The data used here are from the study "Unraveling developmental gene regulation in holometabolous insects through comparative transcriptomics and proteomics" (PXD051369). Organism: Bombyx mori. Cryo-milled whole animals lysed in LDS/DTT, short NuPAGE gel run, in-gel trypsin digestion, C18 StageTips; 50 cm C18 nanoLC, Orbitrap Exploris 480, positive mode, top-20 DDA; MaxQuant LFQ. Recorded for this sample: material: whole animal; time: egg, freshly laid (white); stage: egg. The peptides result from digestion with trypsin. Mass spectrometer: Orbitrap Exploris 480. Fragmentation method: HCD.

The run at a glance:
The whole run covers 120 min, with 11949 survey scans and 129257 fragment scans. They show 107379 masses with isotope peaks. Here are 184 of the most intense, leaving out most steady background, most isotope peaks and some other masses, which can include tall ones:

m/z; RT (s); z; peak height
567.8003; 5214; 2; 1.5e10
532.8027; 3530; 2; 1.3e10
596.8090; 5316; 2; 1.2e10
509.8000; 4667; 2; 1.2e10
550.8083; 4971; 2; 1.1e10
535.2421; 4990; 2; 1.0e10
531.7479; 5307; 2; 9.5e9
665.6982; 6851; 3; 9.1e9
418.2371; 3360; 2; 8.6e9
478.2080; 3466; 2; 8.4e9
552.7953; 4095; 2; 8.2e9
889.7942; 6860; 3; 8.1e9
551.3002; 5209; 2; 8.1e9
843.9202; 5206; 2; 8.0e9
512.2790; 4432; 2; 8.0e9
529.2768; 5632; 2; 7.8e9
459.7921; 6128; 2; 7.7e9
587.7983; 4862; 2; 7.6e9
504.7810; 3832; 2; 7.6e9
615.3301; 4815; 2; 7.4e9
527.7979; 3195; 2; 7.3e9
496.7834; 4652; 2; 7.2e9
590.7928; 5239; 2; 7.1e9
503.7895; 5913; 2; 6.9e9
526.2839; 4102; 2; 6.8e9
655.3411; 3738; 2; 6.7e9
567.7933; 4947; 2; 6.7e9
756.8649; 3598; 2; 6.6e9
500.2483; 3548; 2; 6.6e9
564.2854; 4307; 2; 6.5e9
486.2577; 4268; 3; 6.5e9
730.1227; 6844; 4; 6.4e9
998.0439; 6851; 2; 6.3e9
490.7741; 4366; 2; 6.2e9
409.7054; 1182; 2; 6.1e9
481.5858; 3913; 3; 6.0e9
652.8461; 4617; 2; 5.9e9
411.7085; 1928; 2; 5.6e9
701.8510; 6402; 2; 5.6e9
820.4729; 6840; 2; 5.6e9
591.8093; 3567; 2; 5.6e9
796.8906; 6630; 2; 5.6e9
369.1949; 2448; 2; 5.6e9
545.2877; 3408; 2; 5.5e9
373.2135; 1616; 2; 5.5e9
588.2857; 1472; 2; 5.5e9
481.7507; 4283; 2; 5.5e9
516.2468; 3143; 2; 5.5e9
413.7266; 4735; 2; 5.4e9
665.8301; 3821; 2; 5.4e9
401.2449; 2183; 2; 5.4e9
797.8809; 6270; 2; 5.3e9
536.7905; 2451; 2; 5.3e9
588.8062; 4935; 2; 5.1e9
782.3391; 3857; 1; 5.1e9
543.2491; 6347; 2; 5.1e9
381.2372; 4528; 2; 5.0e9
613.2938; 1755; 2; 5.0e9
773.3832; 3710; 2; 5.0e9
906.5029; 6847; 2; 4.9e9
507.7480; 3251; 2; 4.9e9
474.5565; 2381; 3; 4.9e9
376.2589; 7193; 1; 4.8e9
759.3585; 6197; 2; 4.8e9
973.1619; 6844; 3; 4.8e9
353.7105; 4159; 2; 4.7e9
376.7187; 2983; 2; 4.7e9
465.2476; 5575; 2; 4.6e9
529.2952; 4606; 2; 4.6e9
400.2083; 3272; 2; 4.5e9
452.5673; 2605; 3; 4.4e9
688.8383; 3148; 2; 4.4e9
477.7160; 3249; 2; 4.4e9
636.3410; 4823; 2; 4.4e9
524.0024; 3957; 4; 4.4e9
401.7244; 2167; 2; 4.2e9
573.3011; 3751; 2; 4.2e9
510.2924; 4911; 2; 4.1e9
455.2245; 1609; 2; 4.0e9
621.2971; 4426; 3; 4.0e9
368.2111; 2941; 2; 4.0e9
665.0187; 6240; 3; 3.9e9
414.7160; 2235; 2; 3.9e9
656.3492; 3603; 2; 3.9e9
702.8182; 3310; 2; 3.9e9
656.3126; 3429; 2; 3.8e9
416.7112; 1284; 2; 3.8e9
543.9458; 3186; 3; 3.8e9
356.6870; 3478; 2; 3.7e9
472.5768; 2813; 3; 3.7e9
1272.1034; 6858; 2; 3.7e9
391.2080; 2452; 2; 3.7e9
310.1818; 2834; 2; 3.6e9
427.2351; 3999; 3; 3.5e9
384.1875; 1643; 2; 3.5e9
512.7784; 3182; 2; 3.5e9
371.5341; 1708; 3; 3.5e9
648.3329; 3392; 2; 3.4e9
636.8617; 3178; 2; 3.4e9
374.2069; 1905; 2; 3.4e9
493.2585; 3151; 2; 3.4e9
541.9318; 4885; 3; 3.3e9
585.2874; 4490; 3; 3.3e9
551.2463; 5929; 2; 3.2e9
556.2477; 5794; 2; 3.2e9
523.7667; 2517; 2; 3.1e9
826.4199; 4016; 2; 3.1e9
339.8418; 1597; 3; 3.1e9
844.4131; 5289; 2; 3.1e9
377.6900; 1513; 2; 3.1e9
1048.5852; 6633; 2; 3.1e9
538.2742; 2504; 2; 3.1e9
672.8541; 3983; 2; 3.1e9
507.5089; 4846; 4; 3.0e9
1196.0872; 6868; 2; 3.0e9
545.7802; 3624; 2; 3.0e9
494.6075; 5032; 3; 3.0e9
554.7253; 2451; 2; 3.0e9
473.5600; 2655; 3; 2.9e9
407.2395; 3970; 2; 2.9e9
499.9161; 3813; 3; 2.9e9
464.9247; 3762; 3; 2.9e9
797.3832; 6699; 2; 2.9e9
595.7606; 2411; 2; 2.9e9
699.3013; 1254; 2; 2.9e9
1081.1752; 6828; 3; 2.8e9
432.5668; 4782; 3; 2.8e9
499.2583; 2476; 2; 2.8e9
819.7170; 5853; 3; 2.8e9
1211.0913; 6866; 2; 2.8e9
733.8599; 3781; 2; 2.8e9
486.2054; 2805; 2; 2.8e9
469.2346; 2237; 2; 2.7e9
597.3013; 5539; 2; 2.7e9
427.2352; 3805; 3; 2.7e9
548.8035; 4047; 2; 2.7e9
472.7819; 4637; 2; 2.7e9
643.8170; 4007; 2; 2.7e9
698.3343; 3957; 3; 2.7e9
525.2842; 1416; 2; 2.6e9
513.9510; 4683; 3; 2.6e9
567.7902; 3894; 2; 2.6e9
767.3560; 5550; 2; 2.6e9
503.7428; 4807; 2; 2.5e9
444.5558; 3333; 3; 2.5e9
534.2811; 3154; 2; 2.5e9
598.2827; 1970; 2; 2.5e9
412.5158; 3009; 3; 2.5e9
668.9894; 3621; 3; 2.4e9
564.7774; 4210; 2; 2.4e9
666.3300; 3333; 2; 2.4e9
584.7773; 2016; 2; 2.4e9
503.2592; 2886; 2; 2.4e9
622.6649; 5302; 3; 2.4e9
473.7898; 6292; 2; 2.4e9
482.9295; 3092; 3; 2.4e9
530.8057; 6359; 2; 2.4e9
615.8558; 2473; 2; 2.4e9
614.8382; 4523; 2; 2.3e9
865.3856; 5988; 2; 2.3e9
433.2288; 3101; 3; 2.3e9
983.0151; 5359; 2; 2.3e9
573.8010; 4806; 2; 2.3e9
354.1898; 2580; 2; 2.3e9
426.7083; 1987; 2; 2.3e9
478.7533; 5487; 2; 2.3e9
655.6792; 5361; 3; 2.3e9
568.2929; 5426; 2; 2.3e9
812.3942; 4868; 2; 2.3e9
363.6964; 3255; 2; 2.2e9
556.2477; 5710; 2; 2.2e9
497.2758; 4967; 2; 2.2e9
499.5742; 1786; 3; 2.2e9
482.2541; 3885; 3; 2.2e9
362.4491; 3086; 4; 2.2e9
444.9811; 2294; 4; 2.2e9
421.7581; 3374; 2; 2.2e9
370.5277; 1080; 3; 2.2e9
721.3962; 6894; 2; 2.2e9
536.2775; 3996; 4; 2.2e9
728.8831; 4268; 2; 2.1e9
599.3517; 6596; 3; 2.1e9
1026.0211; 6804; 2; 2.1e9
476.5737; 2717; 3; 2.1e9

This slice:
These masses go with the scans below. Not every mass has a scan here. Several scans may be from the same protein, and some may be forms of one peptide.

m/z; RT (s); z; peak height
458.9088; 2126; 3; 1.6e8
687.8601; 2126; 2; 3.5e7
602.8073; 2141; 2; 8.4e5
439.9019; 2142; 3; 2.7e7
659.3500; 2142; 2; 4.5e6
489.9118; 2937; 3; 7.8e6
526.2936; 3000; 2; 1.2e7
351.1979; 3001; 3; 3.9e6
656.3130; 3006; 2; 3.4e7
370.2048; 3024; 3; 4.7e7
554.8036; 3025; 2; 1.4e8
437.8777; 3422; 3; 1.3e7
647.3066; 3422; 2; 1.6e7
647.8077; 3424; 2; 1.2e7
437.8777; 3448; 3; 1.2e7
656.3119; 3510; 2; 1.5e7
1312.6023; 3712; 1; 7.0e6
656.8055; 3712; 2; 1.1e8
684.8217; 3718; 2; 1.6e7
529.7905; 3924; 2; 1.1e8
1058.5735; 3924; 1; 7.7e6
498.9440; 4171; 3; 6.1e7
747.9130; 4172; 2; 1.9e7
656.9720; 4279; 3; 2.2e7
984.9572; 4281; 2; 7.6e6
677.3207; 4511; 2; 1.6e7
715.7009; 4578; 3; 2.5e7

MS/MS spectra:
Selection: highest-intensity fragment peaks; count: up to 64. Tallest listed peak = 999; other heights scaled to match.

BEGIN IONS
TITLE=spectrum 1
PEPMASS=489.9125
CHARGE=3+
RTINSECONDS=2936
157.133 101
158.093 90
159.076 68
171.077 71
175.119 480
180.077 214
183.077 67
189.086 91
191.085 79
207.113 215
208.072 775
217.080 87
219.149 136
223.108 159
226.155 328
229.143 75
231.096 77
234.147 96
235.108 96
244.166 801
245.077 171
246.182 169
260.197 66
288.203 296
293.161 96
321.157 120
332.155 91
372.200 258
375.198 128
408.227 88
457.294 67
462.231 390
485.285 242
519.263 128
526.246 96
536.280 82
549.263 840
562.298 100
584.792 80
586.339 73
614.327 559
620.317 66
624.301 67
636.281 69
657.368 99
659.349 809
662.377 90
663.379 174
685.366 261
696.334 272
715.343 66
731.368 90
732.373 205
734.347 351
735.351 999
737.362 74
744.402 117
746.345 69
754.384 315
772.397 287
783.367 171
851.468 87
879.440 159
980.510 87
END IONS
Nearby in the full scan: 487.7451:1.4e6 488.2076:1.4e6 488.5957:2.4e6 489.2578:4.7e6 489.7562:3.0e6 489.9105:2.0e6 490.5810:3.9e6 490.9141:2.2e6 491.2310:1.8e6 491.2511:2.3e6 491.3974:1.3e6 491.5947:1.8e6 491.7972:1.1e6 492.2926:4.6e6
Peptide: RNTIEASFSSAER
Posterior probability: 99%
From: Vitellogenin (VG, Q27309)
Fragment assignments:
- y1+ +R, 175.119
- y3+ +AE, 375.198
- y4+ +S, 462.231
- y5+ +S, 549.263
- y6+ +F, 696.334
- y7+ +S, 783.367
- b3+ +RNT, 372.200
- b4+ +I, 485.285
- b5+ +E, 614.327
- b6+ +A, 685.366
- b7+ +S, 772.397
- y1-NH3+, 158.093
- y4-NH3++, 223.108
- b7-H2O+, 754.384
- a6+, 657.368
- a7+, 744.402

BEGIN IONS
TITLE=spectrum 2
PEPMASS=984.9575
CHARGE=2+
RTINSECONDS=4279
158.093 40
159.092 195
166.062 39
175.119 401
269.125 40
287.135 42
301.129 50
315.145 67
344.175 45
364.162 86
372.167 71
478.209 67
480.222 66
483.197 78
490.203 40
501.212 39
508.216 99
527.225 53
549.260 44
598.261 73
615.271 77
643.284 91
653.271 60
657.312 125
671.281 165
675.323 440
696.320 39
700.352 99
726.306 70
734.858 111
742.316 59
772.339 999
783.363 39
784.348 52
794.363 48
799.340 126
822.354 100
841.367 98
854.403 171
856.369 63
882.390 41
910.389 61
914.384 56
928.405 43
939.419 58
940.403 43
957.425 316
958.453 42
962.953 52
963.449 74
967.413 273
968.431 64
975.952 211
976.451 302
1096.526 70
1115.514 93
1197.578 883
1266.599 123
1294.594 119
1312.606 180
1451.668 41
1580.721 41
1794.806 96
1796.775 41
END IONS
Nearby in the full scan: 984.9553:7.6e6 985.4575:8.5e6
Relative to scan 1, the neutral mass is about 501.18 Da heavier. Recurring here: that scan's y1+, y5+ and y7+. Moved by the same mass: scan 1's b5+ to 1115.514 (b10+ here).
Peptide: GGAWERN[+0.9840]TIEASFSSAER
Posterior probability: 99%
From: Vitellogenin (VG, Q27309)
Fragment assignments:
- y1+ +R, 175.119
- y5+, 549.260
- y7+ +SF, 783.363
- y8+ +A, 854.403
- y10+ +IE, 1096.526
- y11+ +T, 1197.578
- y12+ +N[+0.9840], 1312.606
- y13++ +R, 734.858
- b4+, 372.167
- b5+ +E, 501.212
- b6+ +R, 657.312
- b7+ +N[+0.9840], 772.339
- b10+ +TIE, 1115.514
- b17+, 1794.806
- y2-NH3+, 287.135
- y12-H2O+, 1294.594
- y13-NH3+, 1451.668
- y14-NH3+, 1580.721
- b5-H2O+, 483.197
- b8-NH3+, 856.369
- a3+, 158.093
- a4+, 344.175
- prec-H2O++, 975.952
- prec-NH3++, 976.451
- GAW internal, 315.145
- imm W, 159.092

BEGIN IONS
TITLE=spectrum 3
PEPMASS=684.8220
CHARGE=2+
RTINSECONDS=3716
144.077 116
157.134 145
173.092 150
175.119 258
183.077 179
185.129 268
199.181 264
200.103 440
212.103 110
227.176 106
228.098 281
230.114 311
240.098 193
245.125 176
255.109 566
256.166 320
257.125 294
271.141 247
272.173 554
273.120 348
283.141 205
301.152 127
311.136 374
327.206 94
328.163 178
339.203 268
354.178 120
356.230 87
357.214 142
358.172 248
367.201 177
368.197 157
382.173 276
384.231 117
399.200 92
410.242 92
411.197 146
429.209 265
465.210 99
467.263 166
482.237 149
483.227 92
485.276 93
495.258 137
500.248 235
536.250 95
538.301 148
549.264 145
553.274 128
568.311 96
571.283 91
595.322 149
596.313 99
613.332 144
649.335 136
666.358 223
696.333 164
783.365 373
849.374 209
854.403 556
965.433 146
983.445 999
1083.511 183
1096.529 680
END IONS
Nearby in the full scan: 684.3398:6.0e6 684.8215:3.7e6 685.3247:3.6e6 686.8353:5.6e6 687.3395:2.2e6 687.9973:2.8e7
Against scan 1, this peptide measures about 99.09 Da lighter. The peaks in common include scan 1's y1+, y5+, y6+ and y7+. Shifted by that mass: scan 1's b3+ to 273.120 (b2+ here).
Peptide: [+57.0215]-NTIEASFSSAER
Posterior probability: 70%
From: Vitellogenin (VG, Q27309), if the peptide is right
Fragment assignments:
- y1+ +R, 175.119
- y5+, 549.264
- y6+ +F, 696.333
- y7+ +S, 783.365
- y8+ +A, 854.403
- y9+ +E, 983.445
- y10+ +I, 1096.529
- b2+ +[+57.0215]-NT, 273.120
- y3-NH3+, 358.172
- y9-H2O+, 965.433
- b2-H2O+, 255.109
- b3-H2O+, 368.197
- a1+, 144.077
- a2+, 245.125

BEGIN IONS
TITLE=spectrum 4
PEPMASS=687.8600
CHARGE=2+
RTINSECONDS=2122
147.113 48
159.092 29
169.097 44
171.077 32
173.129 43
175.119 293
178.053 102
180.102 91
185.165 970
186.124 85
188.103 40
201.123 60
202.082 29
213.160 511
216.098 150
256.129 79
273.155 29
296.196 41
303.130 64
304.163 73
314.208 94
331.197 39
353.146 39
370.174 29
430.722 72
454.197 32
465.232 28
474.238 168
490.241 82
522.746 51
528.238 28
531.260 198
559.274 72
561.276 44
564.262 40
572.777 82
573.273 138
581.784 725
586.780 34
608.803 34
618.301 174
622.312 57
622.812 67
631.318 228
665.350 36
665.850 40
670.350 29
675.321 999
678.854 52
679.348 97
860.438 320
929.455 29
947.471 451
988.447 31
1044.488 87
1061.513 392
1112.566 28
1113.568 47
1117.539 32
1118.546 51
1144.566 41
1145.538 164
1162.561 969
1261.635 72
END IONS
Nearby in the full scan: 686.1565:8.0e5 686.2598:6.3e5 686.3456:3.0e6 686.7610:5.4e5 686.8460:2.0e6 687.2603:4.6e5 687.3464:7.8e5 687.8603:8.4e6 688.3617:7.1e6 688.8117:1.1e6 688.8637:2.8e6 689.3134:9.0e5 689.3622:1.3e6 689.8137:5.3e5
Peptide: IVTNSK[+57.0215]GGAWER
Posterior probability: 90%
From: Vitellogenin (VG, Q27309)
Fragment assignments:
- y1+ +R, 175.119
- y2+ +E, 304.163
- y3+ +W, 490.241
- y4+ +A, 561.276
- y5+ +G, 618.301
- y6+ +G, 675.321
- y7+ +K[+57.0215], 860.438
- y7++, 430.722
- y8+ +S, 947.471
- y8++, 474.238
- y9+ +N, 1061.513
- y9++, 531.260
- y10+ +T, 1162.561
- y10++, 581.784
- y11+ +V, 1261.635
- y11++, 631.318
- b2+ +IV, 213.160
- b3+ +T, 314.208
- y8-H2O+, 929.455
- y8-H2O++, 465.232
- y9-NH3+, 1044.488
- y9-NH3++, 522.746
- y10-NH3+, 1145.538
- y10-H2O++, 572.777
- y10-NH3++, 573.273
- y11-H2O++, 622.312
- b3-H2O+, 296.196
- a2+, 185.165
- prec-H2O++, 678.854
- prec-NH3++, 679.348
- VT-CO internal, 173.129
- TN-CO internal, 188.103
- VT internal, 201.123
- NS internal, 202.082
- TN internal, 216.098
- SK[+57.0215] internal, 273.155
- TNS internal, 303.130
- imm W, 159.092
- y11-H2O++ isotope, 622.812

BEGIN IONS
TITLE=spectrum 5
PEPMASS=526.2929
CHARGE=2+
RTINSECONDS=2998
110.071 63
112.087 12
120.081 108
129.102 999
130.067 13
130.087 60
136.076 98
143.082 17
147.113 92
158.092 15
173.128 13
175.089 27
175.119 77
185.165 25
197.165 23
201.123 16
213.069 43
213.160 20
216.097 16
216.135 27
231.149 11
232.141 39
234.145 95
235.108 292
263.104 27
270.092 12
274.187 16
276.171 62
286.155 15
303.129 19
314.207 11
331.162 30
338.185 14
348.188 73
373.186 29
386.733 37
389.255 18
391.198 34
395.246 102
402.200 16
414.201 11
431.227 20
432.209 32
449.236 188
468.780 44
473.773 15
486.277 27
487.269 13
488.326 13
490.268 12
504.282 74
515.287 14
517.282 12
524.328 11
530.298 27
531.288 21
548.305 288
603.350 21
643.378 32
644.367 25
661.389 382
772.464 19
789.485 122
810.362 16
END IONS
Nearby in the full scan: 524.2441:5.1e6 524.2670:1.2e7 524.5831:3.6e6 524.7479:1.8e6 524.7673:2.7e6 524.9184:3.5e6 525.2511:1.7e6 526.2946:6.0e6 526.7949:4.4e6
Peptide: DFKIVTNSK
Posterior probability: 99%
From: Vitellogenin (VG, Q27309)
Fragment assignments:
- y1+ +K, 147.113
- y2+ +S, 234.145
- y3+ +N, 348.188
- y4+ +T, 449.236
- y5+ +V, 548.305
- y6+ +I, 661.389
- y7+ +K, 789.485
- y7++, 395.246
- y8++ +F, 468.780
- b2+ +DF, 263.104
- b3+ +K, 391.198
- b4+ +I, 504.282
- b5+ +V, 603.350
- y1-H2O+, 129.102
- y1-NH3+, 130.087
- y2-H2O+, 216.135
- y3-NH3+, 331.162
- y4-H2O+, 431.227
- y4-NH3+, 432.209
- y5-H2O+, 530.298
- y6-H2O+, 643.378
- y6-NH3+, 644.367
- y7-NH3+, 772.464
- y7-NH3++, 386.733
- b3-H2O+, 373.186
- b4-H2O+, 486.277
- a2+, 235.108
- VT-CO internal, 173.128
- IV-CO internal, 185.165
- VT internal, 201.123
- IV internal, 213.160
- TN internal, 216.097
- FK internal, 276.171
- TNS internal, 303.129
- IVT internal, 314.207
- FKI internal, 389.255
- VTNS internal, 402.200
- FKIV internal, 488.326
- imm F, 120.081

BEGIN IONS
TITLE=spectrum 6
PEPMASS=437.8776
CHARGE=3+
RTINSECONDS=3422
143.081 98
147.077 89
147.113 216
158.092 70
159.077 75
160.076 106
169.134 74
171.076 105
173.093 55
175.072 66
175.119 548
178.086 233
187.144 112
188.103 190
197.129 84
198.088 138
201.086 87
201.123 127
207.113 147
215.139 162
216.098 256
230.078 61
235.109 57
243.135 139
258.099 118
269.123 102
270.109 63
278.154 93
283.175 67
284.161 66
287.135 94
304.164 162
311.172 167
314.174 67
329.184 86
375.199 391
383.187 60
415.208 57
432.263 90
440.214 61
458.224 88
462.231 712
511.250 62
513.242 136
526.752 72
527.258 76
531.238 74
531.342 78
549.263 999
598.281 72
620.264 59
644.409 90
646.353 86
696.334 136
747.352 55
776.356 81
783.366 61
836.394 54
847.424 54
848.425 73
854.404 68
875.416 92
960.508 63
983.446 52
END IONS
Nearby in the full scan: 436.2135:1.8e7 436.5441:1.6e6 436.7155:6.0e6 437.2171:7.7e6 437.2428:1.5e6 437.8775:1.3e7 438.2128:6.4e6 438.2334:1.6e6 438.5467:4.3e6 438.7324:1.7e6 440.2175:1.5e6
Relative to scan 1, the neutral mass is about 156.10 Da lighter. Shared peaks include scan 1's y1+, y3+, y4+, y5+, y6+ and y7+. Moved by the same mass: that scan's b3+ to 216.098 (b2+ here), b4+ to 329.184 (b3+ here), b5+ to 458.224 (b4+ here).
Peptide: NTIEASFSSAER
Posterior probability: 99%
From: Vitellogenin (VG, Q27309)
Fragment assignments:
- y1+ +R, 175.119
- y2+ +E, 304.164
- y3+ +A, 375.199
- y3++, 188.103
- y4+ +S, 462.231
- y5+ +S, 549.263
- y6+ +F, 696.334
- y7+ +S, 783.366
- y8+ +A, 854.404
- y9+ +E, 983.446
- b2+ +NT, 216.098
- b3+ +I, 329.184
- b4+ +E, 458.224
- y1-NH3+, 158.092
- y2-NH3+, 287.135
- y8-H2O+, 836.394
- b2-H2O+, 198.088
- b3-H2O+, 311.172
- b4-H2O+, 440.214
- b5-H2O+, 511.250
- b6-H2O+, 598.281
- SS-CO internal, 147.077
- AS internal, 159.077
- EA-CO internal, 173.093
- SS internal, 175.072
- TI-CO internal, 187.144
- TI-H2O internal, 197.129
- EA internal, 201.086
- SF-CO internal, 207.113
- TI internal, 215.139
- SF internal, 235.109
- IE internal, 243.135
- IEA internal, 314.174

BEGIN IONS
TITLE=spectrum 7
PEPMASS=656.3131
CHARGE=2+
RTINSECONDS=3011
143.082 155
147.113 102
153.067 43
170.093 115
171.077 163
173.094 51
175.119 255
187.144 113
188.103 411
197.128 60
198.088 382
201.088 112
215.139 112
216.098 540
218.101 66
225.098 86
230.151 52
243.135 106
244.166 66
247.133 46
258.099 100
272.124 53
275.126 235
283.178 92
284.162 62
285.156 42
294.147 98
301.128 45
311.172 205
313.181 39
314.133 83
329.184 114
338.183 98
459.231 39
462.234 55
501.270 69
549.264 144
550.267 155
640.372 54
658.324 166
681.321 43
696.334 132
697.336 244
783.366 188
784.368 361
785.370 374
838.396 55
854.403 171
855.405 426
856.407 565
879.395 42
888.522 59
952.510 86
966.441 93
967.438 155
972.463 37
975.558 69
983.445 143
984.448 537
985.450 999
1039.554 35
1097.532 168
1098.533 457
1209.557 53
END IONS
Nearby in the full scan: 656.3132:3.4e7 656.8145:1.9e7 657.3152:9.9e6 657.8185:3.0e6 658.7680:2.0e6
The same neutral mass as scan 6, in a different charge state, but 7 min earlier. Recurring here: scan 6's b3+, y1+, y4+, y5+, y6+, y7+, y8+ and y9+.
Peptide: NTIEASFSSAER
Posterior probability: 99%
From: Vitellogenin (VG, Q27309)
Fragment assignments:
- y1+ +R, 175.119
- y4+ +SAE, 462.234
- y5+ +S, 549.264
- y6+ +F, 696.334
- y7+ +S, 783.366
- y8+ +A, 854.403
- y9+ +E, 983.445
- b2+ +NT, 216.098
- b3+ +I, 329.184
- b2-H2O+, 198.088
- b3-H2O+, 311.172
- a2+, 188.103

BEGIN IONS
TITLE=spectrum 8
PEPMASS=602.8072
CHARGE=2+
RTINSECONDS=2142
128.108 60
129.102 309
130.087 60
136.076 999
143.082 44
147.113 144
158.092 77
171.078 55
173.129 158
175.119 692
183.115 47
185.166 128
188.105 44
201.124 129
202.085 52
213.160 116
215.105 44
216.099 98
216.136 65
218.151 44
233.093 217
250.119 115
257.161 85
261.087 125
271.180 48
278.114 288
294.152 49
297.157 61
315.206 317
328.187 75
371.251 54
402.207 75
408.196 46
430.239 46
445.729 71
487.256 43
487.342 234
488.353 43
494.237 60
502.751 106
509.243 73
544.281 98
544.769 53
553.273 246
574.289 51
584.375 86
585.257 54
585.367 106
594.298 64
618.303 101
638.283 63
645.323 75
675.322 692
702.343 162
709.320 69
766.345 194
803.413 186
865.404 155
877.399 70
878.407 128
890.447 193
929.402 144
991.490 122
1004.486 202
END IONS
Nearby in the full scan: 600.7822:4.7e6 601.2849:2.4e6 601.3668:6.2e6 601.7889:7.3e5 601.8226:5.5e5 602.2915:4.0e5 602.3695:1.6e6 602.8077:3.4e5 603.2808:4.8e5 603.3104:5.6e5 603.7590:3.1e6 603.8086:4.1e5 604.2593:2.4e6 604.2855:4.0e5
Relative to scan 4, this peptide measures about 170.11 Da lighter. Shared peaks include scan 4's y1+, y5+ and y6+.
Peptide: VTNSKGGAWER
Posterior probability: 99%
From: Vitellogenin (VG, Q27309)
Fragment assignments:
- y1+ +R, 175.119
- y5+, 618.303
- y6+ +G, 675.322
- y7+ +K, 803.413
- y7++, 402.207
- y8+ +S, 890.447
- y8++, 445.729
- y9+ +N, 1004.486
- y9++, 502.751
- y10++ +T, 553.273
- b2+ +VT, 201.124
- y1-NH3+, 158.092
- y9-NH3++, 494.237
- y10-NH3++, 544.769
- b2-H2O+, 183.115
- b3-H2O+, 297.157
- a2+, 173.129
- prec-NH3++, 594.298

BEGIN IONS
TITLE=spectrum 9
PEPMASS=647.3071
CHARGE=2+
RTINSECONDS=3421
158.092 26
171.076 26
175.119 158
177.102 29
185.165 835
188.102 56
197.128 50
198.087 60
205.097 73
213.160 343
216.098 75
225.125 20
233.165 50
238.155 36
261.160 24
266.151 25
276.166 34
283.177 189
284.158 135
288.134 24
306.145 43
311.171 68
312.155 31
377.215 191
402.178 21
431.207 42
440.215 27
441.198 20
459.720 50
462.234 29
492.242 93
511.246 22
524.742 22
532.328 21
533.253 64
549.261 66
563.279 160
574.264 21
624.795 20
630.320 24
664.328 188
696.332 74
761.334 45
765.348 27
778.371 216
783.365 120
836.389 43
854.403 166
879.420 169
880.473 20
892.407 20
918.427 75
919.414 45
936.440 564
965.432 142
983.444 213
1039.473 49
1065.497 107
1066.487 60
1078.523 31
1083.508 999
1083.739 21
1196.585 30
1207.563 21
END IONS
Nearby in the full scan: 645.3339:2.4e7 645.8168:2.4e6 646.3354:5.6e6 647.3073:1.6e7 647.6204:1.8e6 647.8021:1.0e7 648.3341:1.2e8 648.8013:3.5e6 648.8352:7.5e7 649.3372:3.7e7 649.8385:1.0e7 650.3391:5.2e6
Compared with scan 6, the neutral mass is about 18.01 Da lighter. The peaks in common include that scan's b2+, y1+, y4+, y5+, y6+, y7+ and y8+. Shifted by that mass: scan 6's b4+ to 440.215, y9+ to 965.432.
Peptide: NTIE[-18.0106]ASFSSAER
Posterior probability: 85%
From: Vitellogenin (VG, Q27309)
Fragment assignments:
- y1+ +R, 175.119
- y4+ +SAE, 462.234
- y5+ +S, 549.261
- y6+ +F, 696.332
- y7+ +S, 783.365
- y8+ +A, 854.403
- y9+ +E[-18.0106], 965.432
- y10+ +I, 1078.523
- b2+ +NT, 216.098
- b4+ +IE[-18.0106], 440.215
- b5+ +A, 511.246
- b9+, 919.414
- y1-NH3+, 158.092
- y7-H2O+, 765.348
- y8-H2O+, 836.389
- b2-H2O+, 198.087
- b3-H2O+, 311.171
- b3-NH3+, 312.155
- a2+, 188.102

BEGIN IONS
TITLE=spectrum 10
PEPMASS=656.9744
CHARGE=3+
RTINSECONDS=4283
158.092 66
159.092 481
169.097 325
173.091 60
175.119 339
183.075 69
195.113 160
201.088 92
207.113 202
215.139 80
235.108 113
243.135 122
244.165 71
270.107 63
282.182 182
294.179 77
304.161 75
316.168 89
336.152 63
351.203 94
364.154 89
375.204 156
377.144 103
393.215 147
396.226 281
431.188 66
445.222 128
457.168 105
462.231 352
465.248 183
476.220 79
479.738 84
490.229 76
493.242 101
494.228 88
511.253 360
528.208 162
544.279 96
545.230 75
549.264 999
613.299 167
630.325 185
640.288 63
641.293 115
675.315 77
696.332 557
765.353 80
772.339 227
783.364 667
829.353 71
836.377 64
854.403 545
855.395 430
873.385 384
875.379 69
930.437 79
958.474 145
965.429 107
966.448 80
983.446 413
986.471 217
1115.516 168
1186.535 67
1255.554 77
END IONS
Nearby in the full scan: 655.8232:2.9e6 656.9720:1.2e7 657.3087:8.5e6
Same neutral mass as scan 2, at another charge and at about the same time. Shared peaks include that scan's b7+, b10+, y1+, y5+, y7+ and y8+.
Peptide: GGAWERN[+0.9840]TIEASFSSAER
Posterior probability: 90%
From: Vitellogenin (VG, Q27309)
Fragment assignments:
- y1+ +R, 175.119
- y2+ +E, 304.161
- y3+ +A, 375.204
- y4+ +S, 462.231
- y5+ +S, 549.264
- y6+ +F, 696.332
- y7+ +S, 783.364
- y8+ +A, 854.403
- y9+ +E, 983.446
- b7+, 772.339
- b8+ +T, 873.385
- b9+ +I, 986.471
- b10+ +E, 1115.516
- y7-H2O+, 765.353
- y9-H2O+, 965.429
- b6-NH3+, 640.288
- a3+, 158.092
- a9+, 958.474
- EA-CO internal, 173.091
- EA-H2O internal, 183.075
- EA internal, 201.088
- SF-CO internal, 207.113
- TI internal, 215.139
- SF internal, 235.108
- IE internal, 243.135
- imm W, 159.092

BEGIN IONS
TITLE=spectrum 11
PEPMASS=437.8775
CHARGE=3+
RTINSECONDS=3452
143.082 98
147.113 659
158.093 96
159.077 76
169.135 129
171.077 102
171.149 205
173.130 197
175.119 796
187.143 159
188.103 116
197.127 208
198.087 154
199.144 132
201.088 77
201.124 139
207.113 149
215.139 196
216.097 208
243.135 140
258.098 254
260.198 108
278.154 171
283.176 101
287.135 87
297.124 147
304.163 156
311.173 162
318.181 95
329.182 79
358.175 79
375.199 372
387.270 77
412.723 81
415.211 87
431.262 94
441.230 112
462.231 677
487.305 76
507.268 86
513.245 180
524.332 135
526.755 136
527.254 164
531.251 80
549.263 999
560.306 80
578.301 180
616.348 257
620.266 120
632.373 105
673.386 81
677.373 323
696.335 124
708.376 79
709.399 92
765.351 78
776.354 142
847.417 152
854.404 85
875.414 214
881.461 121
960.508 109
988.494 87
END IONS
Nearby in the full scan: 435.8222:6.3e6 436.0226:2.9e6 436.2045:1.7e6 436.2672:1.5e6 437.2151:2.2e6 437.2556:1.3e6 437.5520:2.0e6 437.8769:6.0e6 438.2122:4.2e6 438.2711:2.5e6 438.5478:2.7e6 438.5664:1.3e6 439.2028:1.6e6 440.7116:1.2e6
Same precursor as scan 6. Recurring here: that scan's y1+, y2+, y3+, y3++, y4+, y5+, y6+ and y8+.
Peptide: NTIEASFSSAER
Posterior probability: 99%
From: Vitellogenin (VG, Q27309)
Fragment assignments:
- y1+ +R, 175.119
- y2+ +E, 304.163
- y3+ +A, 375.199
- y3++, 188.103
- y4+ +S, 462.231
- y5+ +S, 549.263
- y6+ +F, 696.335
- y8+ +AS, 854.404
- b2+ +NT, 216.097
- b3+ +I, 329.182
- y1-NH3+, 158.093
- y2-NH3+, 287.135
- y3-NH3+, 358.175
- y5-H2O+, 531.251
- y7-H2O+, 765.351
- b2-H2O+, 198.087
- b3-H2O+, 311.173

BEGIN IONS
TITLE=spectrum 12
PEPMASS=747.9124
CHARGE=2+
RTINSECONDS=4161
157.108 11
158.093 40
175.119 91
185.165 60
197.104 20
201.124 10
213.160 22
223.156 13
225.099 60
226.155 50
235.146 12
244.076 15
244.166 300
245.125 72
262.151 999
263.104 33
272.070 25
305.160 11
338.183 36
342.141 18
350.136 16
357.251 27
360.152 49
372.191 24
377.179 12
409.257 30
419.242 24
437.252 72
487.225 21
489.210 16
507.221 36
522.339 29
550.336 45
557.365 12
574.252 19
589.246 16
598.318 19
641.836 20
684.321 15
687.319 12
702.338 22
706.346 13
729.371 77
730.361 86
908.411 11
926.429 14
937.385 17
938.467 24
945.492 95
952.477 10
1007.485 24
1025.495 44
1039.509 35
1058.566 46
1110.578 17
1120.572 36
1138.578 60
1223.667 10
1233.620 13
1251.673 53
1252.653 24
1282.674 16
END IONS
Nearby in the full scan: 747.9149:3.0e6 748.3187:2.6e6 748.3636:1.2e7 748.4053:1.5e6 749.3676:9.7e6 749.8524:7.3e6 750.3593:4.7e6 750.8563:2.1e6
Peptide: VISHIGSEDSLLPK
Posterior probability: 99%
From: Vitellogenin (VG, Q27309)
Fragment assignments:
- y2+ +PK, 244.166
- y3+ +L, 357.251
- y5+ +SL, 557.365
- y9+, 945.492
- y10+ +I, 1058.566
- y11++ +H, 598.318
- y12+ +S, 1282.674
- y12++, 641.836
- b2+ +VI, 213.160
- b4+ +SH, 437.252
- b5+ +I, 550.336
- b9+, 938.467
- b10+ +S, 1025.495
- b11+ +L, 1138.578
- b12+ +L, 1251.673
- y2-H2O+, 226.155
- b4-H2O+, 419.242
- b10-H2O+, 1007.485
- b11-H2O+, 1120.572
- a2+, 185.165
- a4+, 409.257
- a5+, 522.339
- a11+, 1110.578
- a12+, 1223.667
- ISH internal, 338.183

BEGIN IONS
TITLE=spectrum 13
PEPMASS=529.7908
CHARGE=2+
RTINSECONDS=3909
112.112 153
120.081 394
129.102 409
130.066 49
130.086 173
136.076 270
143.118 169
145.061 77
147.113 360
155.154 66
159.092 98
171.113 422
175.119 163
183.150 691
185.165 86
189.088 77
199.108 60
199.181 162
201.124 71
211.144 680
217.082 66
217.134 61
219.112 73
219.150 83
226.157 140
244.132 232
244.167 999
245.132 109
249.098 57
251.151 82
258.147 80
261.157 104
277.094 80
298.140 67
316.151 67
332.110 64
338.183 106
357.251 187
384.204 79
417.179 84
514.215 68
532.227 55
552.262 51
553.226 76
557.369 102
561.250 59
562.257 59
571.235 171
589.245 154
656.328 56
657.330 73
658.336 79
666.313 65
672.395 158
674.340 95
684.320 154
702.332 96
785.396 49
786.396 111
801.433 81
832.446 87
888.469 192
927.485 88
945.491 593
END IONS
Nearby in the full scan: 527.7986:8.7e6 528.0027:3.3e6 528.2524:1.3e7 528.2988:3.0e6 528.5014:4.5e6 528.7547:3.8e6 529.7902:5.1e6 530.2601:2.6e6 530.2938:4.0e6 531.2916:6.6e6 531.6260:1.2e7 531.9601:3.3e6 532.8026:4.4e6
Relative to scan 12, this peptide measures about 436.24 Da lighter. Recurring here: scan 12's y2+, y3+, y5+ and y9+. Shifted by that mass: scan 12's b10+ to 589.245 (b6+ here), b11+ to 702.332 (b7+ here).
Peptide: IGSEDSLLPK
Posterior probability: 99%
From: Vitellogenin (VG, Q27309)
Fragment assignments:
- y1+ +K, 147.113
- y2+ +P, 244.167
- y3+ +L, 357.251
- y5+ +SL, 557.369
- y6+ +D, 672.395
- y7+ +E, 801.433
- y8+ +S, 888.469
- y9+ +G, 945.491
- b2+ +IG, 171.113
- b3+ +S, 258.147
- b6+ +EDS, 589.245
- b7+ +L, 702.332
- y1-H2O+, 129.102
- y1-NH3+, 130.086
- y2-H2O+, 226.157
- y9-H2O+, 927.485
- b6-H2O+, 571.235
- b7-H2O+, 684.320
- a2+, 143.118
- a6+, 561.250
- a7+, 674.340
- GS internal, 145.061
- LP-CO internal, 183.150
- SE-CO internal, 189.088
- SL internal, 201.124
- LP internal, 211.144
- SE internal, 217.082
- DSL-H2O internal, 298.140
- DSL internal, 316.151
- SED internal, 332.110

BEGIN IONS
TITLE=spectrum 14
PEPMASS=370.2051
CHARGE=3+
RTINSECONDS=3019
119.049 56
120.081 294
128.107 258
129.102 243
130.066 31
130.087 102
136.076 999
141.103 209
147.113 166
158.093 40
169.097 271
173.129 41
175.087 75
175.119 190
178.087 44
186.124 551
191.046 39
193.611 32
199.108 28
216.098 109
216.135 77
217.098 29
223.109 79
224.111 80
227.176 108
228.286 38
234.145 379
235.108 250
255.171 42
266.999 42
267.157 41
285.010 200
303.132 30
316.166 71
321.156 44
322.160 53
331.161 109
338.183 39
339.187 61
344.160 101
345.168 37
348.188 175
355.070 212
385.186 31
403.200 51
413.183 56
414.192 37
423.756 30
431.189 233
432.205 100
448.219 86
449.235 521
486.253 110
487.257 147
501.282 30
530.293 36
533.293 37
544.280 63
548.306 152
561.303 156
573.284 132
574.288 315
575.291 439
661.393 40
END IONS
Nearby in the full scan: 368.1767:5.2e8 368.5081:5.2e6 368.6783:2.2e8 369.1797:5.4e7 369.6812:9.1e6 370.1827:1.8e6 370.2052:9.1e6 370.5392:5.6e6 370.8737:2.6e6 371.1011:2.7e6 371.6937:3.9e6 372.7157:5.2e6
Against scan 5, this peptide measures about 57.02 Da heavier. The peaks in common include scan 5's y1+, y2+, y3+, y4+, y5+ and y6+. Shifted by that mass, divided by the ion's charge: that scan's b3+ to 448.219, b4+ to 561.303, y7++ to 423.756.
Peptide: DFK[+57.0215]IVTNSK
Posterior probability: 70%
Next best: [+57.0215]-DFKIVTNSK [5%]
The fragments leave the site open.
From: Vitellogenin (VG, Q27309), if the peptide is right
Fragment assignments for the first candidate:
- y1+ +K, 147.113
- y2+ +S, 234.145
- y3+ +N, 348.188
- y4+ +T, 449.235
- y5+ +V, 548.306
- y6+ +I, 661.393
- y7++ +K[+57.0215], 423.756
- b3+ +DFK[+57.0215], 448.219
- b4+ +I, 561.303
- y1-H2O+, 129.102
- y1-NH3+, 130.087
- y2-H2O+, 216.135
- y3-NH3+, 331.161
- y4-NH3+, 432.205
- y5-H2O+, 530.293
- b3-NH3+, 431.189
- b3-NH3++, 216.098
- b4-NH3+, 544.280
- a2+, 235.108
- TNS internal, 303.132
- imm F, 120.081

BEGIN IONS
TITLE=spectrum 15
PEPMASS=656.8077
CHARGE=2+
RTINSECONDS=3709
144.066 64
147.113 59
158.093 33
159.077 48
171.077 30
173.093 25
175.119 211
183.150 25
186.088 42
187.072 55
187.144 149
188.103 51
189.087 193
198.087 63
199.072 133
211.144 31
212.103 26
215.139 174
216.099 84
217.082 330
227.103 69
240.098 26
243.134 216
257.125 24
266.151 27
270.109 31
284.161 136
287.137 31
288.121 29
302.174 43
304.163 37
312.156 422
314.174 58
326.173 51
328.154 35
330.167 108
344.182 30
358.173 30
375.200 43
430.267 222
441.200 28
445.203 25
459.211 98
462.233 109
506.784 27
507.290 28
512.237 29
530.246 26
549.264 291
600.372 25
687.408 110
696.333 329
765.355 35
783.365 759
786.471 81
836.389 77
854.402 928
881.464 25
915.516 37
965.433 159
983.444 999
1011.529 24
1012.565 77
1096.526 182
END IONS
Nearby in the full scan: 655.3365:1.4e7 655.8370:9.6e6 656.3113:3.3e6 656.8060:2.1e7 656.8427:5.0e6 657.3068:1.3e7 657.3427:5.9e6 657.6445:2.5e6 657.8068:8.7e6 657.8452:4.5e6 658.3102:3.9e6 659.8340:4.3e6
Relative to scan 7, this peptide measures about 0.99 Da heavier. Shared peaks include that scan's y1+, y4+, y5+, y6+, y7+, y8+ and y9+. Shifted by that mass: that scan's b2+ to 217.082, b3+ to 330.167.
Peptide: N[+0.9840]TIEASFSSAER
Posterior probability: 99%
From: Vitellogenin (VG, Q27309)
Fragment assignments:
- y1+ +R, 175.119
- y2+ +E, 304.163
- y3+ +A, 375.200
- y4+ +S, 462.233
- y5+ +S, 549.264
- y6+ +F, 696.333
- y7+ +S, 783.365
- y8+ +A, 854.402
- y9+ +E, 983.444
- y10+ +I, 1096.526
- b2+ +N[+0.9840]T, 217.082
- b3+ +I, 330.167
- b4+ +E, 459.211
- b5+ +A, 530.246
- y1-NH3+, 158.093
- y2-NH3+, 287.137
- y3-NH3+, 358.173
- y4-NH3+, 445.203
- y7-H2O+, 765.355
- y8-H2O+, 836.389
- y9-H2O+, 965.433
- b2-H2O+, 199.072
- b3-H2O+, 312.156
- b4-H2O+, 441.200
- b5-H2O+, 512.237
- a2+, 189.087
- a3+, 302.174
- AS internal, 159.077
- TI-CO internal, 187.144
- TI internal, 215.139
- IE internal, 243.134
- EAS-H2O internal, 270.109
- EAS internal, 288.121
- IEA internal, 314.174
- TIE-H2O internal, 326.173
- TIE internal, 344.182

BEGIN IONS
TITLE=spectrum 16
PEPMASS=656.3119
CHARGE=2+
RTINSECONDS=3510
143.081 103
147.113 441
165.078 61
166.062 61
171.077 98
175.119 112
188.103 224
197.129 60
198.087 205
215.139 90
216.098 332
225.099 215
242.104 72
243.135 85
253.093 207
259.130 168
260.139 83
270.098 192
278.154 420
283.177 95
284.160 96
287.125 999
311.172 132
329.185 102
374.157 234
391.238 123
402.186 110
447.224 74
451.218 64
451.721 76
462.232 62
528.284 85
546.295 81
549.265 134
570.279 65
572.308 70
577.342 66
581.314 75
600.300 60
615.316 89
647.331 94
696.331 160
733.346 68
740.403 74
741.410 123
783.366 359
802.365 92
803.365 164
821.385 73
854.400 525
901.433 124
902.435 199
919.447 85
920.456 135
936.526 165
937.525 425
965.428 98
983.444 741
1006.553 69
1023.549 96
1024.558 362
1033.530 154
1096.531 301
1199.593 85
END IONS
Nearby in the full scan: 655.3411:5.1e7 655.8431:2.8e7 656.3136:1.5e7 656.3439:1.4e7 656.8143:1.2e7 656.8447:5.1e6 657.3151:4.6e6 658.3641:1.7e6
The same neutral mass as scan 11, in a different charge state. Shared peaks include scan 11's b2+, b3+, y1+, y4+, y5+, y6+ and y8+.
Peptide: NTIEASFSSAER
Posterior probability: 99%
From: Vitellogenin (VG, Q27309)
Fragment assignments:
- y1+ +R, 175.119
- y4+ +SAE, 462.232
- y5+ +S, 549.265
- y6+ +F, 696.331
- y7+ +S, 783.366
- y8+ +A, 854.400
- y9+ +E, 983.444
- y10+ +I, 1096.531
- b2+ +NT, 216.098
- b3+ +I, 329.185
- y9-H2O+, 965.428
- b2-H2O+, 198.087
- b3-H2O+, 311.172
- a2+, 188.103

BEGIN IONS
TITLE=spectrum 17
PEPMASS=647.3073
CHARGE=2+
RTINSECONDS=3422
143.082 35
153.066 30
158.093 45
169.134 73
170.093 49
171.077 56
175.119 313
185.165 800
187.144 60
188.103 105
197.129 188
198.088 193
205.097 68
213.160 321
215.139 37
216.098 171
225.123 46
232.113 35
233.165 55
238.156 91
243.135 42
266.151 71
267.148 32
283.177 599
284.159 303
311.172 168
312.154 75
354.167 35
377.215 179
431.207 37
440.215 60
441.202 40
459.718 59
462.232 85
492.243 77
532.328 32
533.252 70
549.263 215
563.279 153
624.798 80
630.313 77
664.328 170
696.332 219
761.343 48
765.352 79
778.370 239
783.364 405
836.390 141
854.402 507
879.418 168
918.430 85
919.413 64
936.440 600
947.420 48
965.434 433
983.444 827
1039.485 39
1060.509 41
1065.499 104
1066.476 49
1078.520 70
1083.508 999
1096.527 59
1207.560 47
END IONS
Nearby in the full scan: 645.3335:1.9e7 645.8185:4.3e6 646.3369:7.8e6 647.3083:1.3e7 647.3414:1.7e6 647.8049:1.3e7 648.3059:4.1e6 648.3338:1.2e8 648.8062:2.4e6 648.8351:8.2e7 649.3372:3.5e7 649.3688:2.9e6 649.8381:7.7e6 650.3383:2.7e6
Same precursor as scan 9 and at about the same time. Recurring here: that scan's y1+, y4+, y5+, y6+, y7+, y8+, y9+ and y10+.
Peptide: NTIE[-18.0106]ASFSSAER
Posterior probability: 90%
From: Vitellogenin (VG, Q27309)
Fragment assignments:
- y1+ +R, 175.119
- y4+ +SAE, 462.232
- y5+ +S, 549.263
- y6+ +F, 696.332
- y7+ +S, 783.364
- y8+ +A, 854.402
- y9+ +E[-18.0106], 965.434
- y10+ +I, 1078.520
- b2+ +NT, 216.098
- b4+ +IE[-18.0106], 440.215
- b9+, 919.413
- y1-NH3+, 158.093
- y7-H2O+, 765.352
- y8-H2O+, 836.390
- y9-H2O+, 947.420
- y10-H2O+, 1060.509
- b2-H2O+, 198.088
- b3-H2O+, 311.172
- b3-NH3+, 312.154
- a2+, 188.103

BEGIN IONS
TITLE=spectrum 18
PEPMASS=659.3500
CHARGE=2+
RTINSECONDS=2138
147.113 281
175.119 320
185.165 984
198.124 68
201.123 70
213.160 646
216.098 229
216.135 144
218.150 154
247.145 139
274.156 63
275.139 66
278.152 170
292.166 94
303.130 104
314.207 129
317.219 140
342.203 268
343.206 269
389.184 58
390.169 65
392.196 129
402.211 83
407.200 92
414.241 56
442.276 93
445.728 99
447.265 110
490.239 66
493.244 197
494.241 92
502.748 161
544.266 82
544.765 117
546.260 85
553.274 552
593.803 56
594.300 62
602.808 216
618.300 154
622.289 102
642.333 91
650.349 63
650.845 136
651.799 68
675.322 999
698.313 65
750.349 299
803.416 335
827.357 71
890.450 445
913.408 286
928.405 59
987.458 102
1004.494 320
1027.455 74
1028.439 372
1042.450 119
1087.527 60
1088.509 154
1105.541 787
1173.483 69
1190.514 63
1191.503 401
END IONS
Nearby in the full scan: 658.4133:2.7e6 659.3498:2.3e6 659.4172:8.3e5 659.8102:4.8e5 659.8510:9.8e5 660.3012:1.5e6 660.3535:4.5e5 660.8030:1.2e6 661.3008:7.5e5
Against scan 4, the neutral mass is about 57.02 Da lighter. The peaks in common include that scan's b2+, b3+, y1+, y3+, y5+ and y6+. Moved by the same mass, divided by the ion's charge: scan 4's y7+ to 803.416, y7++ to 402.211, y8+ to 890.450, y8++ to 445.728, y9+ to 1004.494.
Peptide: IVTNSKGGAWER
Posterior probability: 99%
From: Vitellogenin (VG, Q27309)
Fragment assignments:
- y1+ +R, 175.119
- y3+ +WE, 490.239
- y5+ +GA, 618.300
- y6+ +G, 675.322
- y7+ +K, 803.416
- y7++, 402.211
- y8+ +S, 890.450
- y8++, 445.728
- y9+ +N, 1004.494
- y9++, 502.748
- y10+ +T, 1105.541
- y10++, 553.274
- y11++ +V, 602.808
- b2+ +IV, 213.160
- b3+ +T, 314.207
- y9-NH3+, 987.458
- y9-NH3++, 494.241
- y10-H2O+, 1087.527
- y10-NH3+, 1088.509
- y10-H2O++, 544.266
- y10-NH3++, 544.765
- y11-H2O++, 593.803
- y11-NH3++, 594.300
- a2+, 185.165
- prec-H2O++, 650.349
- SK-H2O internal, 198.124
- VT internal, 201.123
- TN internal, 216.098
- SK internal, 216.135
- TNS internal, 303.130
Likely also present: KYNYGAETNMK, charge 2, m/z 659.81; its peaks: y1+ 147.113, y2+ 278.152, b2+ 292.166, y3+ 392.196, y4+ 493.244, y5+ 622.289, y7+ 750.349, y8+ 913.408, y9+ 1027.455, y10+ 1190.514

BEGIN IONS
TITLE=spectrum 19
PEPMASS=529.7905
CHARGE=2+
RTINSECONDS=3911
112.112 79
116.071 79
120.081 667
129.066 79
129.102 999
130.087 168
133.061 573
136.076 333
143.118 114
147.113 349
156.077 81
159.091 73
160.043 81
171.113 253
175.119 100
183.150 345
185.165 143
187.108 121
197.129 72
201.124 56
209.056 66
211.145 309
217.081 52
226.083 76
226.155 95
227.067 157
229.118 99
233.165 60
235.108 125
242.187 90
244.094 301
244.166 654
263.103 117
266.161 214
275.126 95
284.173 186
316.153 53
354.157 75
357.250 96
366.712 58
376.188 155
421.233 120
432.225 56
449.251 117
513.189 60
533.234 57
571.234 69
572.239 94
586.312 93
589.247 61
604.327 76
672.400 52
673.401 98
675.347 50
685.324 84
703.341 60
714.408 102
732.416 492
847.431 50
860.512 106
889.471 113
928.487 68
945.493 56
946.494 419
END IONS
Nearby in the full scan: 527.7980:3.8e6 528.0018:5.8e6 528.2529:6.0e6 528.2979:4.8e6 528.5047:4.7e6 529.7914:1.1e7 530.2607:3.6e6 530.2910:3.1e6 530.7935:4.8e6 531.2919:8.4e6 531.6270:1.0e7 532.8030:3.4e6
Same precursor as scan 13 and at about the same time. Shared peaks include scan 13's b2+, b6+, y1+, y2+, y3+, y6+ and y9+.
Peptide: IGSEDSLLPK
Posterior probability: 99%
From: Vitellogenin (VG, Q27309)
Fragment assignments:
- y1+ +K, 147.113
- y2+ +P, 244.166
- y3+ +L, 357.250
- y6+ +DSL, 672.400
- y9+ +GSE, 945.493
- b2+ +IG, 171.113
- b6+, 589.247
- y1-H2O+, 129.102
- y1-NH3+, 130.087
- y2-H2O+, 226.155
- b6-H2O+, 571.234
- a2+, 143.118

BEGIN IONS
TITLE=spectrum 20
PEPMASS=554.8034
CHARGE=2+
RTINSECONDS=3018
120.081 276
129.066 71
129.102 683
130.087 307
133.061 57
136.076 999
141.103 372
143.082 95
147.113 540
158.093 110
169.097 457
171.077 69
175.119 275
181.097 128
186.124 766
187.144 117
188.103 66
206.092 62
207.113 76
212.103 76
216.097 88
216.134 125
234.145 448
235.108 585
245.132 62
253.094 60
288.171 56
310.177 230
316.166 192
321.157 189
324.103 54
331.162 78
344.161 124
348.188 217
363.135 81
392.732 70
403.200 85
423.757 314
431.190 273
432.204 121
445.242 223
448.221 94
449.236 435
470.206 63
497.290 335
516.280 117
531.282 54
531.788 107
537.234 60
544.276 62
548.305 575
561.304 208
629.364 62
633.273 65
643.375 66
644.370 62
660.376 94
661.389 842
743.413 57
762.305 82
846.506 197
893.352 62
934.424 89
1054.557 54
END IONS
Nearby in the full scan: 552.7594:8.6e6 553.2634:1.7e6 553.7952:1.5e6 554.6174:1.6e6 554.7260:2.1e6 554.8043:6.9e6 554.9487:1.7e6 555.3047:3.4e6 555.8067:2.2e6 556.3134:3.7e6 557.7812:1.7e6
Relative to scan 5, this peptide measures about 57.02 Da heavier. Recurring here: that scan's y1+, y2+, y3+, y4+, y5+ and y6+. Moved by the same mass, divided by the ion's charge: scan 5's b3+ to 448.221, b4+ to 561.304, b5+ to 660.376, y7+ to 846.506, y7++ to 423.757.
Peptide: DFK[+57.0215]IVTNSK
Posterior probability: 90%
From: Vitellogenin (VG, Q27309)
Fragment assignments:
- y1+ +K, 147.113
- y2+ +S, 234.145
- y3+ +N, 348.188
- y4+ +T, 449.236
- y5+ +V, 548.305
- y6+ +I, 661.389
- y7+ +K[+57.0215], 846.506
- y7++, 423.757
- y8++ +F, 497.290
- b3+ +DFK[+57.0215], 448.221
- b4+ +I, 561.304
- b5+ +V, 660.376
- y1-H2O+, 129.102
- y1-NH3+, 130.087
- y2-H2O+, 216.134
- y3-NH3+, 331.162
- y5-NH3+, 531.282
- y6-H2O+, 643.375
- b3-NH3+, 431.190
- b4-NH3+, 544.276
- b6-H2O+, 743.413
- a2+, 235.108
- TN-CO internal, 188.103
- TN internal, 216.097
- imm F, 120.081

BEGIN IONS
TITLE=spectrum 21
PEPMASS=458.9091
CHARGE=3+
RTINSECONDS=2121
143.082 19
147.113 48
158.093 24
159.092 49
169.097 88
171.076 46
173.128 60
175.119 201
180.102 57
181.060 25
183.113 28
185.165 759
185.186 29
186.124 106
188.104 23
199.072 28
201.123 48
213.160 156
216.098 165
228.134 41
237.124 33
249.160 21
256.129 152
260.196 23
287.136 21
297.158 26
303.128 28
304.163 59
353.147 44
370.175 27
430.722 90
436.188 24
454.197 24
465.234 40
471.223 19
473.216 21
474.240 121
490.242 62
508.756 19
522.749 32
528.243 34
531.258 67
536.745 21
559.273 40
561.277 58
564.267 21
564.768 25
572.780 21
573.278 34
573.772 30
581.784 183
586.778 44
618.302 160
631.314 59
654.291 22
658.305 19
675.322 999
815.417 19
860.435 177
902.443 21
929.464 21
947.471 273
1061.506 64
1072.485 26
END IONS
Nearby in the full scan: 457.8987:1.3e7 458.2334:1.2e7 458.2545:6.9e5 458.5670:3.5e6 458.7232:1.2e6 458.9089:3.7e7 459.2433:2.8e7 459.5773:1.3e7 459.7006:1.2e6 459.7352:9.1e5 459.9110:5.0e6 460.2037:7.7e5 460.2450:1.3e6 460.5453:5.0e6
Same neutral mass as scan 4, in a different charge state and at about the same time. Shared peaks include that scan's y7+, y7++, y8+, y8++, y9+, y9++, y10++ and y11++.
Peptide: IVTNSK[+57.0215]GGAWER
Posterior probability: 90%
From: Vitellogenin (VG, Q27309)
Fragment assignments:
- y1+ +R, 175.119
- y2+ +E, 304.163
- y3+ +W, 490.242
- y4+ +A, 561.277
- y5+ +G, 618.302
- y6+ +G, 675.322
- y7+ +K[+57.0215], 860.435
- y7++, 430.722
- y8+ +S, 947.471
- y8++, 474.240
- y9+ +N, 1061.506
- y9++, 531.258
- y10++ +T, 581.784
- y11++ +V, 631.314
- b2+ +IV, 213.160
- y1-NH3+, 158.093
- y2-NH3+, 287.136
- y3-NH3+, 473.216
- y6-NH3+, 658.305
- y8-H2O+, 929.464
- y8-H2O++, 465.234
- y9-NH3++, 522.749
- y10-H2O++, 572.780
- y10-NH3++, 573.278
- a2+, 185.165
- VT-CO internal, 173.128
- VT-H2O internal, 183.113
- TN-CO internal, 188.104
- VT internal, 201.123
- TN internal, 216.098
- TNS internal, 303.128
- imm W, 159.092

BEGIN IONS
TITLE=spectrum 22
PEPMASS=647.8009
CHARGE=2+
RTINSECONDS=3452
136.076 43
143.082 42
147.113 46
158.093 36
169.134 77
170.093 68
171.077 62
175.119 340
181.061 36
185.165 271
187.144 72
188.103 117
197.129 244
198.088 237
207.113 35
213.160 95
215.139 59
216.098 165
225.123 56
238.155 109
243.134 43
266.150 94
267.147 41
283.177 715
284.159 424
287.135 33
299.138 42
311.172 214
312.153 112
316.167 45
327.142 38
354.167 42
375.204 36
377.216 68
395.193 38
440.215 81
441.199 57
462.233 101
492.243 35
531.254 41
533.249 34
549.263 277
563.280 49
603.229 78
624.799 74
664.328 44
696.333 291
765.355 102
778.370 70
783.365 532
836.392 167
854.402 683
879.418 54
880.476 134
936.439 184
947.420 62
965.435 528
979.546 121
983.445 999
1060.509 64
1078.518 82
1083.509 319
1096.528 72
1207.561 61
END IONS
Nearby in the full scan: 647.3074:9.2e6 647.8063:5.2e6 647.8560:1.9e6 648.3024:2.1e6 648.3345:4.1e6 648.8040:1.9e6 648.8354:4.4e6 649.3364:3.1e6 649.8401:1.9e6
Against scan 16, the neutral mass is about 17.02 Da lighter. Recurring here: that scan's y1+, y4+, y5+, y6+, y7+, y8+, y9+ and y10+.
Peptide: N[-17.0265]TIEASFSSAER
Posterior probability: 70%
From: Vitellogenin (VG, Q27309), if the peptide is right
Fragment assignments:
- y1+ +R, 175.119
- y3+ +AE, 375.204
- y4+ +S, 462.233
- y5+ +S, 549.263
- y6+ +F, 696.333
- y7+ +S, 783.365
- y8+ +A, 854.402
- y9+ +E, 983.445
- y10+ +I, 1096.528
- b3+ +N[-17.0265]TI, 312.153
- b4+ +E, 441.199
- y1-NH3+, 158.093
- y2-NH3+, 287.135
- y5-H2O+, 531.254
- y7-H2O+, 765.355
- y8-H2O+, 836.392
- y9-H2O+, 965.435
- y10-H2O+, 1078.518
- b2-H2O+, 181.061
- a2+, 171.077
- a3+, 284.159
- TI-CO internal, 187.144
- TI-H2O internal, 197.129
- TI internal, 215.139
- IE-H2O internal, 225.123
- IE internal, 243.134

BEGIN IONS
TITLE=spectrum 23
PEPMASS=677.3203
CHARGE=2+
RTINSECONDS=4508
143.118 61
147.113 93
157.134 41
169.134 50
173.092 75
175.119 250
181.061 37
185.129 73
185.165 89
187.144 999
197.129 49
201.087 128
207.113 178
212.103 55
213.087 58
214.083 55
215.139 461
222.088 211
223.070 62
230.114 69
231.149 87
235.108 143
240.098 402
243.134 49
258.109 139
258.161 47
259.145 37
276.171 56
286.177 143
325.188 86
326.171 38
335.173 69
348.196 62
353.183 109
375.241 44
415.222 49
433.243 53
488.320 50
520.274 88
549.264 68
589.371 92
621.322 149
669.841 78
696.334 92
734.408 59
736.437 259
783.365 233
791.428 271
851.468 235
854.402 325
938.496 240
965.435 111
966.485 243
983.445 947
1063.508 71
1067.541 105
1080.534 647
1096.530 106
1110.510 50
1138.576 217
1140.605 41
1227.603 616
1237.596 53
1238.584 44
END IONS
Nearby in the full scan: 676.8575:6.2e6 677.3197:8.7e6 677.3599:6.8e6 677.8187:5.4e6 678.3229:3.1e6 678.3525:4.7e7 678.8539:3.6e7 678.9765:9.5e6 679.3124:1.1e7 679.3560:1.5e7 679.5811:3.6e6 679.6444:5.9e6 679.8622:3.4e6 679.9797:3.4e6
Compared with scan 7, this peptide measures about 42.01 Da heavier. Recurring here: that scan's y1+, y5+, y6+, y7+, y8+ and y9+. Shifted by that mass: that scan's b2+ to 258.109.
Peptide: [+42.0106]-NTIEASFSSAER
Posterior probability: 80%
From: Vitellogenin (VG, Q27309), if the peptide is right
Fragment assignments:
- y1+ +R, 175.119
- y5+, 549.264
- y6+ +F, 696.334
- y7+ +S, 783.365
- y8+ +A, 854.402
- y9+ +E, 983.445
- y10+ +I, 1096.530
- b2+ +[+42.0106]-NT, 258.109
- y9-H2O+, 965.435
- b2-H2O+, 240.098
- b3-H2O+, 353.183
- a2+, 230.114
- TIEA internal, 415.222

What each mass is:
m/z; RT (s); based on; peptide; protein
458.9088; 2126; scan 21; IVTNSK[+57.0215]GGAWER; VG
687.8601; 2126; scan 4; IVTNSK[+57.0215]GGAWER; VG
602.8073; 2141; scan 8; VTNSKGGAWER; VG
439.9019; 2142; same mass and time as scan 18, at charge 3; IVTNSKGGAWER; VG
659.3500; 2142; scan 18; IVTNSKGGAWER; VG
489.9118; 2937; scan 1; RNTIEASFSSAER; VG
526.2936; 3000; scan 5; DFKIVTNSK; VG
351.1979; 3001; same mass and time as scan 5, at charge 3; DFKIVTNSK; VG
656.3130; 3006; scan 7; NTIEASFSSAER; VG
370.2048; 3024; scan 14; DFK[+57.0215]IVTNSK (uncertain); VG, if the peptide is right
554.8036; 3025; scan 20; DFK[+57.0215]IVTNSK; VG
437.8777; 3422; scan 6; NTIEASFSSAER; VG
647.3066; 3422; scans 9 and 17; NTIE[-18.0106]ASFSSAER; VG
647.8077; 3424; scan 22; N[-17.0265]TIEASFSSAER (uncertain); VG, if the peptide is right
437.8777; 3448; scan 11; NTIEASFSSAER; VG
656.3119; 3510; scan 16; NTIEASFSSAER; VG
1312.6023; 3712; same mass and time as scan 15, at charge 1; N[+0.9840]TIEASFSSAER; VG
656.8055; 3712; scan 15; N[+0.9840]TIEASFSSAER; VG
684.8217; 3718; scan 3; [+57.0215]-NTIEASFSSAER (uncertain); VG, if the peptide is right
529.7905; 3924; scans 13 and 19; IGSEDSLLPK; VG
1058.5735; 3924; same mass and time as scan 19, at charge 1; IGSEDSLLPK; VG
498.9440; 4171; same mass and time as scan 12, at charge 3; VISHIGSEDSLLPK; VG
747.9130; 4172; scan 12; VISHIGSEDSLLPK; VG
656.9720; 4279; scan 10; GGAWERN[+0.9840]TIEASFSSAER; VG
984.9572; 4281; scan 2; GGAWERN[+0.9840]TIEASFSSAER; VG
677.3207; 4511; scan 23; [+42.0106]-NTIEASFSSAER (uncertain); VG, if the peptide is right
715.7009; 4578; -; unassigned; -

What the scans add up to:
- Scans 1, 2, 4, 5, 6, 7, 8, 9, 10, 11, 12, 13, 15, 16, 17, 18, 19, 20 and 21: 8 peptides of Vitellogenin (VG, Q27309). These scans cover residues 797-837 of its 1782 residues. Scans 3, 14, 22 and 23 may belong here too.